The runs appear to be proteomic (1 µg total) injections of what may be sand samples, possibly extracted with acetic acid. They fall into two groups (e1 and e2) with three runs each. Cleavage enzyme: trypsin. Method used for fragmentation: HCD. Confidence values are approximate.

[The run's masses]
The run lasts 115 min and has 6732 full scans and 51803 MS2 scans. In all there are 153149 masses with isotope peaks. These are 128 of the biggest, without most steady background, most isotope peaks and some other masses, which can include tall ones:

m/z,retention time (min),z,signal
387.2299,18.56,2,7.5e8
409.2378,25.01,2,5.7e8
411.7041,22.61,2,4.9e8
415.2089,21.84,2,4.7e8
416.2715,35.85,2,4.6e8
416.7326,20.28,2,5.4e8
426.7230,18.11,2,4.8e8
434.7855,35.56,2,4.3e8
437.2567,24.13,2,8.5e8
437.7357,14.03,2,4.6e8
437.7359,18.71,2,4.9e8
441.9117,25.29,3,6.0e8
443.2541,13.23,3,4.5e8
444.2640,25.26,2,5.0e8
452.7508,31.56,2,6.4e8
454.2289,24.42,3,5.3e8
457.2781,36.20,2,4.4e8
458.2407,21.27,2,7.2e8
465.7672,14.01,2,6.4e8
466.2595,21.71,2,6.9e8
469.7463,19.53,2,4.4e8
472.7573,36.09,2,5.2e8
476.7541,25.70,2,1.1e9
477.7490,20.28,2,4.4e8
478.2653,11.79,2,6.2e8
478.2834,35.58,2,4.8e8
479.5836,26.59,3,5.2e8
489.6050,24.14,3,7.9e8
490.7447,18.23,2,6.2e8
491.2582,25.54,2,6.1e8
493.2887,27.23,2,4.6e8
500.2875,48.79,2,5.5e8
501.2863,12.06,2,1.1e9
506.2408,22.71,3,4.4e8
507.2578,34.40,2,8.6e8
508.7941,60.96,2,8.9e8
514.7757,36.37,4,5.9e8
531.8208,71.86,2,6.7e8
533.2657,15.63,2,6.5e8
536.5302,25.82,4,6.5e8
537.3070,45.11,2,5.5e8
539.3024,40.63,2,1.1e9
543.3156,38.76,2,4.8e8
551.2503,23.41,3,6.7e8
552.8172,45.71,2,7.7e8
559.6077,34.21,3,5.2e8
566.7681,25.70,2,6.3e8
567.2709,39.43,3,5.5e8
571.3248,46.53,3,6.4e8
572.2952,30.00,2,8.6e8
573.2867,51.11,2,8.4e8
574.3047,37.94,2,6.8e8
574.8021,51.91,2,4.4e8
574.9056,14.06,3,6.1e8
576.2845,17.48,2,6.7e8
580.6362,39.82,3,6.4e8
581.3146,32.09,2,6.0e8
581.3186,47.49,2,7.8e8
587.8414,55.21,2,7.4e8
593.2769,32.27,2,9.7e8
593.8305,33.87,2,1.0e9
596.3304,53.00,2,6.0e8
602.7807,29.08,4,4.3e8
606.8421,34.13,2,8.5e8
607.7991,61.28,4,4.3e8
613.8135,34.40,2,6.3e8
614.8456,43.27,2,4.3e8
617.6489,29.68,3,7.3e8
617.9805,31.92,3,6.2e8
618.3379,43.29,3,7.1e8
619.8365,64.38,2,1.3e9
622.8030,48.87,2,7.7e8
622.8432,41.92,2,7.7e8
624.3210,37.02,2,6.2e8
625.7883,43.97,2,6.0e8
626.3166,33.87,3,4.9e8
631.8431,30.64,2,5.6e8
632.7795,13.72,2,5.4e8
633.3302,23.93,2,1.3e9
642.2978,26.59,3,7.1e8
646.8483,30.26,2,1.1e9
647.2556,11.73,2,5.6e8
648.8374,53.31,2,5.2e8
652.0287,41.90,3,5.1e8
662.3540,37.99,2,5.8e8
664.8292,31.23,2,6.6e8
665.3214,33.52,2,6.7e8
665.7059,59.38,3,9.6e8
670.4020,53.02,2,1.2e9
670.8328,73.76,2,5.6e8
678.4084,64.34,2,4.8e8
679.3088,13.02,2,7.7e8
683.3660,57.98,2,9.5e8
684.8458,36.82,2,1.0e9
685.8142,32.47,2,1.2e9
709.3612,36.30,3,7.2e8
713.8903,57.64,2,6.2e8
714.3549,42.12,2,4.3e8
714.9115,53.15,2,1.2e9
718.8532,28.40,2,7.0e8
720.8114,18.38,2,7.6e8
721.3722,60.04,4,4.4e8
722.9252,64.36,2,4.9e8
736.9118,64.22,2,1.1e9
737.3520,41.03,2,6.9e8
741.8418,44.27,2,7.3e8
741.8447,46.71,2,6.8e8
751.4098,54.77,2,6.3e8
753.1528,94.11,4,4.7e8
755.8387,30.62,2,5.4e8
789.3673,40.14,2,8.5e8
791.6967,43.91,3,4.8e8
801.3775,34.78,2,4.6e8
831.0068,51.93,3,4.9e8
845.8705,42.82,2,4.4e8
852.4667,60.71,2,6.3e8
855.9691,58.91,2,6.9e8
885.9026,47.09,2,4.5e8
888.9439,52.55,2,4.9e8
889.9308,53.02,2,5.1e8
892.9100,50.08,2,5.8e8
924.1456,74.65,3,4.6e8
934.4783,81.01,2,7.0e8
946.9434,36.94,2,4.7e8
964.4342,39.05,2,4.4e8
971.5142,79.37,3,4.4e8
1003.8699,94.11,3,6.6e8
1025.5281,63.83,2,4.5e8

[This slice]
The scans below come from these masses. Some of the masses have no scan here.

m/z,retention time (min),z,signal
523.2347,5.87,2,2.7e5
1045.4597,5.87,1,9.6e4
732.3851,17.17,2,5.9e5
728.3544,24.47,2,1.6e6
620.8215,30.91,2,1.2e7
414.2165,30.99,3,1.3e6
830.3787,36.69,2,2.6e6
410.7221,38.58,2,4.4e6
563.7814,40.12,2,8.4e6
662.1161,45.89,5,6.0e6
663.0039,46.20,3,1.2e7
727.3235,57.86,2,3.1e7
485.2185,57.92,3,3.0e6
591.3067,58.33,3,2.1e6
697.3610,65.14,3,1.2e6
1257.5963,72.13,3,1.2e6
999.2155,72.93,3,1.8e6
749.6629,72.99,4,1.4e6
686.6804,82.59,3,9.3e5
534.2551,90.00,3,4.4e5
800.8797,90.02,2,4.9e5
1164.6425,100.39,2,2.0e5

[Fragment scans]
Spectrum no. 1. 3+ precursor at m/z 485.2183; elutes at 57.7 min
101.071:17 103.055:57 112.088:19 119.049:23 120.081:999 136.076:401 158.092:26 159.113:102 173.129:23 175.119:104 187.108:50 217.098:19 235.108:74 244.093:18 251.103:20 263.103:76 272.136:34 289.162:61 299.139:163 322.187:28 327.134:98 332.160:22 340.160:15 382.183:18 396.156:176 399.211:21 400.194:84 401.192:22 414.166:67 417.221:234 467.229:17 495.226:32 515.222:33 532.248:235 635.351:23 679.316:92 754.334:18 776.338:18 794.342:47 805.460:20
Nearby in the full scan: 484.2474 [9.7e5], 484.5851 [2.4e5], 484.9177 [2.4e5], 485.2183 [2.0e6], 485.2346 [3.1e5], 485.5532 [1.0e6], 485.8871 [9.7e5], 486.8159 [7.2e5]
Assignment: YYSVFDFDQNR
Confidence in the match: high, 99%
Explained peaks: y1+ +R at 175.119, y2+ +N at 289.162, y3+ +Q at 417.221, y4+ +D at 532.248, y5+ +F at 679.316, y5++ at 340.160, y6+ +D at 794.342, b2+ +YY at 327.134, b3+ +S at 414.166, y1-NH3+ at 158.092, y2-NH3+ at 272.136, y3-H2O+ at 399.211, y3-NH3+ at 400.194, y4-NH3+ at 515.222, y6-H2O+ at 776.338, b3-H2O+ at 396.156, b4-H2O+ at 495.226, a2+ at 299.139, int. SV-CO at 159.113, int. SV at 187.108, int. FD-CO at 235.108, int. DQ at 244.093, int. YS at 251.103, int. FD at 263.103, Imm-Q at 101.071, Imm-R-NH3 at 112.088, Imm-F at 120.081, Imm-Y at 136.076

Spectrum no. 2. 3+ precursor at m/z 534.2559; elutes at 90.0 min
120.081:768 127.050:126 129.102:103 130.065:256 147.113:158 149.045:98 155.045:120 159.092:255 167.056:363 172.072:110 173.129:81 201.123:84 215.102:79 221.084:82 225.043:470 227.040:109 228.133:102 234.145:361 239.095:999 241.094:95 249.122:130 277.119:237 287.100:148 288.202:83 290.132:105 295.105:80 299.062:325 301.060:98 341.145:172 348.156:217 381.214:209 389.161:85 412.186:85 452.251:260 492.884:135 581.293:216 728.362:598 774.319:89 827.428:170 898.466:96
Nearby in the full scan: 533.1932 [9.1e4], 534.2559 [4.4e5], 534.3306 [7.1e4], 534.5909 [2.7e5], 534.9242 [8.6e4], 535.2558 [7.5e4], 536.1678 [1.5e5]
Assignment: GNDVMWAVFEAFSK
Confidence in the match: high, 99%
Explained peaks: y1+ +K at 147.113, y2+ +S at 234.145, y3+ +F at 381.214, y4+ +A at 452.251, y5+ +E at 581.293, y6+ +F at 728.362, y7+ +V at 827.428, y8+ +A at 898.466, b2+ +GN at 172.072, b3+ +D at 287.100, b7+ at 774.319, y1-H2O+ at 129.102, b2-NH3+ at 155.045, int. DV at 215.102, int. FE-CO at 249.122, int. FE at 277.119, int. FEA at 348.156, Imm-F at 120.081, Imm-W at 159.092

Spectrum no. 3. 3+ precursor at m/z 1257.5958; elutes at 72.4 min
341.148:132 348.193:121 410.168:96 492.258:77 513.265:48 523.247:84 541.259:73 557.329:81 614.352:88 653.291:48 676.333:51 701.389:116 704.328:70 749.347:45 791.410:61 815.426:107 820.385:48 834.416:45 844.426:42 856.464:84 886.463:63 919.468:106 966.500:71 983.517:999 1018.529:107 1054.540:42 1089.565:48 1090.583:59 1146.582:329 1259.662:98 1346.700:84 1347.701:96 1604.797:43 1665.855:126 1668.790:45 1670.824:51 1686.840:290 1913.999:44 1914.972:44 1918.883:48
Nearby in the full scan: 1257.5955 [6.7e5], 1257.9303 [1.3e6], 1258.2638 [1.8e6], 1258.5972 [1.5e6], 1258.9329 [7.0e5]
Assignment: AIYLSGWQVAADANSAGDMYPDQSLYPANSGPELAK
Confidence in the match: fairly high, 90%
Explained peaks: y5+ at 557.329, y6+ +G at 614.352, y7+ +S at 701.389, y8+ +N at 815.426, y9+ +A at 886.463, y10+ +P at 983.517, y10++ at 492.258, y11+ +Y at 1146.582, y12+ +L at 1259.662, y16+ at 1686.840, b3+ +AIY at 348.193, b7+ at 791.410, b8+ +Q at 919.468, b9+ +V at 1018.529, b10+ +A at 1089.565, y10-NH3+ at 966.500, int. PDQ at 341.148, int. PDQSL at 541.259, int. PDQSLY at 704.328

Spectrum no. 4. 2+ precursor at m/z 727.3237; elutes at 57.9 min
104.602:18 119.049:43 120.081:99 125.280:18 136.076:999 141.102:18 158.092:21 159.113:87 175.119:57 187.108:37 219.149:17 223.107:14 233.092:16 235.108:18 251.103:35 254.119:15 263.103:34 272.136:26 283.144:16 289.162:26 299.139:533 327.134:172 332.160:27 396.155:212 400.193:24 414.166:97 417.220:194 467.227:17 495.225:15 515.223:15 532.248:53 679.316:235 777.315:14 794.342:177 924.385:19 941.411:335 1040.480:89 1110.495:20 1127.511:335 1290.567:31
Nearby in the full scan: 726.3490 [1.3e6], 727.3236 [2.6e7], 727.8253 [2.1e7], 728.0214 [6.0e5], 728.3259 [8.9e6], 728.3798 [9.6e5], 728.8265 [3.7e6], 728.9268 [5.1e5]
Same neutral mass as scan 1, in a different charge state and at about the same time. Shared peaks include that scan's b2+, b3+, y1+, y2+, y3+, y4+, y5+ and y6+.
Assignment: YYSVFDFDQNR
Confidence in the match: high, 99%
Explained peaks: y1+ +R at 175.119, y2+ +N at 289.162, y3+ +Q at 417.220, y4+ +D at 532.248, y5+ +F at 679.316, y6+ +D at 794.342, y7+ +F at 941.411, y8+ +V at 1040.480, y9+ +S at 1127.511, y10+ +Y at 1290.567, b2+ +YY at 327.134, b3+ +S at 414.166, y1-NH3+ at 158.092, y2-NH3+ at 272.136, y3-NH3+ at 400.193, y4-NH3+ at 515.223, y6-NH3+ at 777.315, y7-NH3+ at 924.385, b3-H2O+ at 396.155, b4-H2O+ at 495.225, a2+ at 299.139, int. SV-CO at 159.113, int. SV at 187.108, int. YS-CO at 223.107, int. YS-H2O at 233.092, int. FD-CO at 235.108, int. YS at 251.103, int. FD at 263.103, Imm-F at 120.081, Imm-Y at 136.076

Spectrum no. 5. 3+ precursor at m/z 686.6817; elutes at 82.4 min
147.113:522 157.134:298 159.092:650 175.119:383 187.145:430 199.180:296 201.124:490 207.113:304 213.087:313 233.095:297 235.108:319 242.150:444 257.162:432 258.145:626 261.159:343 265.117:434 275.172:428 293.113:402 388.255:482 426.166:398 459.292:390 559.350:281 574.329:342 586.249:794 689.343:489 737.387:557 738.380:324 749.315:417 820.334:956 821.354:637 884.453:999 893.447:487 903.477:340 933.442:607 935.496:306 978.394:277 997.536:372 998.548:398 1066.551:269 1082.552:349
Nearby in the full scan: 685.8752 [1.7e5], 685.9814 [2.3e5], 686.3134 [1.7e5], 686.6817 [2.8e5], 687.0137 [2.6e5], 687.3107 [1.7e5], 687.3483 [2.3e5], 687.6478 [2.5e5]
Assignment: PGGGTTDYAIQIFYDALQK
Confidence in the match: high, 99%
Explained peaks: y1+ +K at 147.113, y2+ +Q at 275.172, y3+ +L at 388.255, y4+ +A at 459.292, y5+ +D at 574.329, y6+ +Y at 737.387, y7+ +F at 884.453, y8+ +I at 997.536, b7+ at 586.249, b8+ +Y at 749.315, b9+ +A at 820.334, b10+ +I at 933.442, y2-H2O+ at 257.162, y2-NH3+ at 258.145, int. YA-CO at 207.113, int. YA at 235.108, int. IQ at 242.150, int. IF at 261.159, int. FYD at 426.166, y8+ isotope at 998.548

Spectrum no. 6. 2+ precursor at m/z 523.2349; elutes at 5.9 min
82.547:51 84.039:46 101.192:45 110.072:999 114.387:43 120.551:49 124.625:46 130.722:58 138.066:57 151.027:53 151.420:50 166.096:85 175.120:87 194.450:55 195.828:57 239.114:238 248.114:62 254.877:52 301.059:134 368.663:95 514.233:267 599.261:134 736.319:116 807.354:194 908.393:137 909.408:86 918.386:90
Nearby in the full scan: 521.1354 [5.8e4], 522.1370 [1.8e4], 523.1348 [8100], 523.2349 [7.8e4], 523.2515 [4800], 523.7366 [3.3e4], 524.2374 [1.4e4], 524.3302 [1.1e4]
Assignment: HTAHTC[Carbamidomethyl]YR
Confidence in the match: high, 99%
Explained peaks: y1+ +R at 175.120, y4+ +TC[Carbamidomethyl]Y at 599.261, y5+ +H at 736.319, y5++ at 368.663, y6+ +A at 807.354, b2+ +HT at 239.114, parent-H2O++ at 514.233, Imm-H at 110.072

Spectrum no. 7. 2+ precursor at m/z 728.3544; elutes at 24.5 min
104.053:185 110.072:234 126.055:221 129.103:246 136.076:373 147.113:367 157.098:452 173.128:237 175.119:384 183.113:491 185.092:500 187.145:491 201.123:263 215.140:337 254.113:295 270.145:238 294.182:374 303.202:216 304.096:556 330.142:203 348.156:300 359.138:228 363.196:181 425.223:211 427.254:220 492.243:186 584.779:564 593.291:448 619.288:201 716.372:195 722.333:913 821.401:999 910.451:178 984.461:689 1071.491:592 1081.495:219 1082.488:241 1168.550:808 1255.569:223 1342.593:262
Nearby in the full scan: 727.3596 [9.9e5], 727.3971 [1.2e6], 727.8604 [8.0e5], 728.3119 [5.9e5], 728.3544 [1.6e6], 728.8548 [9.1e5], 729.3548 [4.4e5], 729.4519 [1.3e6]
Assignment: ISSPSYVETESTR
Confidence in the match: high, 99%
Explained peaks: y1+ +R at 175.119, y3+ +ST at 363.196, y4+ +E at 492.243, y5+ +T at 593.291, y6+ +E at 722.333, y7+ +V at 821.401, y8+ +Y at 984.461, y9+ +S at 1071.491, y10+ +P at 1168.550, y10++ at 584.779, y11+ +S at 1255.569, y12+ +S at 1342.593, b2+ +IS at 201.123, y11-H2O++ at 619.288, b2-H2O+ at 183.113, b3-H2O+ at 270.145, b7-H2O+ at 716.372, a2+ at 173.128, int. SP-CO at 157.098, int. SP at 185.092, int. PSY-H2O at 330.142, int. PSY at 348.156, Imm-Y at 136.076

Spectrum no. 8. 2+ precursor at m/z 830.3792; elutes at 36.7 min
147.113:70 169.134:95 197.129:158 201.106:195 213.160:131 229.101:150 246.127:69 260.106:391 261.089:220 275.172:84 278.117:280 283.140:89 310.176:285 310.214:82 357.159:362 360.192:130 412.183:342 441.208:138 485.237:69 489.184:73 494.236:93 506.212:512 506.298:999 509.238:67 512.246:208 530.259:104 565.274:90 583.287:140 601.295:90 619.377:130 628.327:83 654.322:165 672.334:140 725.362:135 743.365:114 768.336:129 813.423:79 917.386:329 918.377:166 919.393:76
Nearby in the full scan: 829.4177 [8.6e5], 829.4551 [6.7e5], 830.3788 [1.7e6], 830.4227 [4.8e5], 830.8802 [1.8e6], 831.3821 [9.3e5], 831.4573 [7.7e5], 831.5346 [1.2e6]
Assignment: TTGGAAAAAAPGGAEPMQM
Confidence in the match: fairly high, 90%
Explained peaks: y2+ +QM at 278.117, y4+ +PM at 506.212, y9+ at 917.386, b7+ at 530.259, b8+ +A at 601.295, b9+ +A at 672.334, b10+ +A at 743.365, y2-H2O+ at 260.106, y2-NH3+ at 261.089, y4-NH3+ at 489.184, b6-H2O+ at 441.208, b7-H2O+ at 512.246, b8-H2O+ at 583.287, b9-H2O+ at 654.322, b10-H2O+ at 725.362, int. APGG at 283.140, int. PMQ at 357.159, int. PGGAE at 412.183, int. PGGAEP at 509.238

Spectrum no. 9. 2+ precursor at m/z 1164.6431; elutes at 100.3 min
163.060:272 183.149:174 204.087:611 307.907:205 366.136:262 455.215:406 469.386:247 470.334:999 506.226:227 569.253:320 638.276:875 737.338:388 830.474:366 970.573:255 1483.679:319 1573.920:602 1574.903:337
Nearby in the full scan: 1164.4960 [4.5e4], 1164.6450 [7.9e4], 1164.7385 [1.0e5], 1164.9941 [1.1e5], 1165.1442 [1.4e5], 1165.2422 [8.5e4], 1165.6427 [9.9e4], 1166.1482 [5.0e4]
Assignment: [Gln->pyro-Glu]-QLETNSVSTALITQEFLPLLK
Confidence in the match: low, 60%
Other contenders: another sequence or form - low, 40%
Explained peaks: y4+ at 470.334, y14+ at 1573.920, b4+ at 455.215, b5+ +N at 569.253, y8-NH3+ at 970.573, b6-H2O+ at 638.276, b7-H2O+ at 737.338, int. TQEF at 506.226

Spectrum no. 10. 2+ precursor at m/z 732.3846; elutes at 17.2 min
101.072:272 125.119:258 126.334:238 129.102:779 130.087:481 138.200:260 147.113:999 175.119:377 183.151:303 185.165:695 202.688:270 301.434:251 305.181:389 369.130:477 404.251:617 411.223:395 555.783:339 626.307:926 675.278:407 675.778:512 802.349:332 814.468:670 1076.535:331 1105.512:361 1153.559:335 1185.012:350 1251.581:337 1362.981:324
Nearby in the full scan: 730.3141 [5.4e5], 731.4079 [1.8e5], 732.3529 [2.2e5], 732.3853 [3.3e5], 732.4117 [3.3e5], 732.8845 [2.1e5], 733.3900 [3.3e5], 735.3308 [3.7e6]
Assignment: no confident match

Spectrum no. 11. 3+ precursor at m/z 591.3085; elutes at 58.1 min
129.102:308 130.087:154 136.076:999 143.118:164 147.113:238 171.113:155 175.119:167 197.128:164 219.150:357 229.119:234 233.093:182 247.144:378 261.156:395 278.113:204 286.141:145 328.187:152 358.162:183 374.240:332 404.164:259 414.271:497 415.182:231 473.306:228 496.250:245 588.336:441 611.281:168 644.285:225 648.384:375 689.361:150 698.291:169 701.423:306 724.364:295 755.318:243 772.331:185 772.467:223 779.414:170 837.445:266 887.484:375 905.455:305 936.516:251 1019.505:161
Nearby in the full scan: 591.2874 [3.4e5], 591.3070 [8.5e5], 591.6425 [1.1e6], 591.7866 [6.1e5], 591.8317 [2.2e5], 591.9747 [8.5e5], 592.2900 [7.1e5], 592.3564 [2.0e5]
Assignment: QLC[Carbamidomethyl]QNAGLDALDVLNK
Confidence in the match: high, 99%
Explained peaks: y1+ +K at 147.113, y2+ +N at 261.156, y3+ +L at 374.240, y4+ +V at 473.306, y5+ +D at 588.336, y6+ +L at 701.423, y7+ +A at 772.467, y8+ +D at 887.484, b5+ at 644.285, b7+ +AG at 772.331, y1-H2O+ at 129.102, y1-NH3+ at 130.087, b6-NH3+ at 698.291, b7-NH3+ at 755.318, int. GLD at 286.141, int. LDV at 328.187, int. DALD at 415.182

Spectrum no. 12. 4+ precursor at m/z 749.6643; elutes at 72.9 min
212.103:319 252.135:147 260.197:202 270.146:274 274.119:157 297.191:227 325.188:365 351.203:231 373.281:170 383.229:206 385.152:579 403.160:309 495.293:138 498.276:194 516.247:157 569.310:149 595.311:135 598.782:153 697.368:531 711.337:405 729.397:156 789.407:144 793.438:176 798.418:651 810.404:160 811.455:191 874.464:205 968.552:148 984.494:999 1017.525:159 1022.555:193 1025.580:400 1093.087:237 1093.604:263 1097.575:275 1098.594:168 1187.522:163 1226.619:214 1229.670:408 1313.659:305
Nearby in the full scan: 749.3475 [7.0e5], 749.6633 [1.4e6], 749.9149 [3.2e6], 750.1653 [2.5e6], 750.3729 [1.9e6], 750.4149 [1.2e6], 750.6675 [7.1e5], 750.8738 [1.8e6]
Assignment: VVTEPTALPGGLIGINSFGFGGSNTHVILK
Confidence in the match: fairly high, 90%
Explained peaks: y2+ +LK at 260.197, y3+ +I at 373.281, y9+ at 968.552, y10+ +G at 1025.580, y12+ +GF at 1229.670, y15++ +NSF at 789.407, y17++ +GI at 874.464, y22++ at 1093.087, b8+ at 811.455, b11+ +PGG at 1022.555, b8-H2O+ at 793.438, int. PGG at 212.103, int. PTA-H2O at 252.135, int. PTA at 270.146, int. LPGG at 325.188, int. PTAL at 383.229, int. PGGLIG at 495.293
Likely also present: WSEIWTGAAFFGK [z=2] - b2+ at 274.119, y3+ at 351.203, b3+ at 403.160, b4+ at 516.247, y5+ at 569.310, y7+ at 697.368, y8+ at 798.418, y9+ at 984.494, y10+ at 1097.575, y11+ at 1226.619, y12+ at 1313.659

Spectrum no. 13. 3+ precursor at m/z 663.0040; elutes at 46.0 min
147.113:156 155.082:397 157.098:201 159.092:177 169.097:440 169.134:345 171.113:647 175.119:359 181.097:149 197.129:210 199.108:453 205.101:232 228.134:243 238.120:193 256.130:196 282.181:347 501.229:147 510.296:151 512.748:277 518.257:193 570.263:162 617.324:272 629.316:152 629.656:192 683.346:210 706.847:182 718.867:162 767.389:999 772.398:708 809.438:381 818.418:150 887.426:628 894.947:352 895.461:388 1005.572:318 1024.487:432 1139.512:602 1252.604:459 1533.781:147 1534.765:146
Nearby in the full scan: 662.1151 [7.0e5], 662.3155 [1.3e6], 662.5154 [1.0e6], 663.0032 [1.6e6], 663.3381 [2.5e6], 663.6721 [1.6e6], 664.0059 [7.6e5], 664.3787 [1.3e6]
Assignment: TPGPTPAIIDHDSTFYVR
Confidence in the match: high, 99%
Explained peaks: y1+ +R at 175.119, y6+ at 772.398, y7+ +D at 887.426, y8+ +H at 1024.487, y8++ at 512.748, y9+ +D at 1139.512, y9++ at 570.263, y10+ +I at 1252.604, y11++ +I at 683.346, y12++ +A at 718.867, y13+ +P at 1533.781, y13++ at 767.389, y16++ +GPT at 894.947, b2+ +TP at 199.108, b3+ +G at 256.130, b2-H2O+ at 181.097, b3-H2O+ at 238.120, a2+ at 171.113, a3+ at 228.134, int. PG at 155.082, int. PA at 169.097, int. PAI at 282.181, int. PAIID at 510.296

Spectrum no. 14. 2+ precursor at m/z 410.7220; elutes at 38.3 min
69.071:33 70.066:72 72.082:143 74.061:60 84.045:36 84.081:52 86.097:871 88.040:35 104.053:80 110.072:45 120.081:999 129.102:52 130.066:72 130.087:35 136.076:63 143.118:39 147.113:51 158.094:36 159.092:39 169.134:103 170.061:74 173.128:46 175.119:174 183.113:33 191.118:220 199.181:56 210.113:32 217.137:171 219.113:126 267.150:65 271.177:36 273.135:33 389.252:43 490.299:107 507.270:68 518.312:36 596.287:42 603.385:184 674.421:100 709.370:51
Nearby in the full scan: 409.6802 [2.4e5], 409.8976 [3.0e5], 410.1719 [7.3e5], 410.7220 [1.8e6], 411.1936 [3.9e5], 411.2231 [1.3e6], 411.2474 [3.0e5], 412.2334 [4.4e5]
Assignment: C[Carbamidomethyl]GLTTLR
Confidence in the match: medium, 75%
Other contenders: another sequence or form - very low, 25%
Explained peaks: y1+ +R at 175.119, y3+ +TL at 389.252, y4+ +T at 490.299, y5+ +L at 603.385, y1-NH3+ at 158.094, y2-NH3+ at 271.177, Imm-T at 74.061, Imm-L/I at 86.097

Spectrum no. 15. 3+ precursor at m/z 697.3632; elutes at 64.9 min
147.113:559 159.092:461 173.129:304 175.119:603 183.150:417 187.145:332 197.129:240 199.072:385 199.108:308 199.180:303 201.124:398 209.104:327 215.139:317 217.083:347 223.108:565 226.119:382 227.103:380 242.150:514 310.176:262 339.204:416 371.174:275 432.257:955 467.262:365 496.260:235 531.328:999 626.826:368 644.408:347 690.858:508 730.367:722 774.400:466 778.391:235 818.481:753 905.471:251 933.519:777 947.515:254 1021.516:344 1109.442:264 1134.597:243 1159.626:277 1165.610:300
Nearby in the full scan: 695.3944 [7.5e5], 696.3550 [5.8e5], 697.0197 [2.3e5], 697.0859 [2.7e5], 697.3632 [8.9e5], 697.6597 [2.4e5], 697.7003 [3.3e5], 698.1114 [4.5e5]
Assignment: IQC[Carbamidomethyl]PIVGYPEPQIVWYK
Confidence in the match: fairly high, 90%
Explained peaks: y1+ +K at 147.113, y2+ +Y at 310.176, y3+ +W at 496.260, y7+ at 933.519, y7++ at 467.262, y9+ +PE at 1159.626, b2+ +IQ at 242.150, int. PQI at 339.204, int. C[Carbamidomethyl]PI at 371.174, Imm-W at 159.092

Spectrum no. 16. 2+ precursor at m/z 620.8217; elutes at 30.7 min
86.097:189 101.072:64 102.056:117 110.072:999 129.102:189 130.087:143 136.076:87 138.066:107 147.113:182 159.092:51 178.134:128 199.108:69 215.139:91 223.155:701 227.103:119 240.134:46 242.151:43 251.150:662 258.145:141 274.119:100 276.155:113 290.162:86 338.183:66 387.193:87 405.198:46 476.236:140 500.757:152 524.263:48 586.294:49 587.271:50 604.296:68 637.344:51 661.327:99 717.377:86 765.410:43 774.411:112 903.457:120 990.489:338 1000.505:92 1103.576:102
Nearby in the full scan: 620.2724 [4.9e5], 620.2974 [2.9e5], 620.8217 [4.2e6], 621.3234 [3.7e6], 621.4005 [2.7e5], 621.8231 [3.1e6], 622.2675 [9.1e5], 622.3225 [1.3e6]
Assignment: HLSWLQAEEK
Confidence in the match: high, 99%
Explained peaks: y1+ +K at 147.113, y2+ +E at 276.155, y3+ +E at 405.198, y4+ +A at 476.236, y5+ +Q at 604.296, y6+ +L at 717.377, y7+ +W at 903.457, y8+ +S at 990.489, y9+ +L at 1103.576, b2+ +HL at 251.150, b3+ +S at 338.183, b4+ +W at 524.263, b5+ +L at 637.344, b6+ +Q at 765.410, y1-H2O+ at 129.102, y1-NH3+ at 130.087, y2-H2O+ at 258.145, y5-NH3+ at 587.271, a2+ at 223.155, int. LQ at 242.151, int. SW at 274.119, Imm-L/I at 86.097, Imm-Q at 101.072, Imm-E at 102.056, Imm-H at 110.072, Imm-W at 159.092

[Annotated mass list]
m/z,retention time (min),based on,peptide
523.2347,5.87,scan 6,HTAHTC[Carbamidomethyl]YR
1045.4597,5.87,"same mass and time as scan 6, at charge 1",HTAHTC[Carbamidomethyl]YR
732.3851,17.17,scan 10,unassigned
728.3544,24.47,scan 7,ISSPSYVETESTR
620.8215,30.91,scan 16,HLSWLQAEEK
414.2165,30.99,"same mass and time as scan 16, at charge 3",HLSWLQAEEK
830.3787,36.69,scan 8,TTGGAAAAAAPGGAEPMQM
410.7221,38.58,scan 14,C[Carbamidomethyl]GLTTLR (uncertain)
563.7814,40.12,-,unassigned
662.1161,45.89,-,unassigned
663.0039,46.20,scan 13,TPGPTPAIIDHDSTFYVR
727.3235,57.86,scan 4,YYSVFDFDQNR
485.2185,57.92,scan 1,YYSVFDFDQNR
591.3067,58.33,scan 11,QLC[Carbamidomethyl]QNAGLDALDVLNK
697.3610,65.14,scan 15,IQC[Carbamidomethyl]PIVGYPEPQIVWYK
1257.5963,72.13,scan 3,AIYLSGWQVAADANSAGDMYPDQSLYPANSGPELAK
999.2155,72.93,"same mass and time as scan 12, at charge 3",VVTEPTALPGGLIGINSFGFGGSNTHVILK
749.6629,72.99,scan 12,VVTEPTALPGGLIGINSFGFGGSNTHVILK
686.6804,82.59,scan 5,PGGGTTDYAIQIFYDALQK
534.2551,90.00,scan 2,GNDVMWAVFEAFSK
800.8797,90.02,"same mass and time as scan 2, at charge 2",GNDVMWAVFEAFSK
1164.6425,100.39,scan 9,[Gln->pyro-Glu]-QLETNSVSTALITQEFLPLLK (uncertain)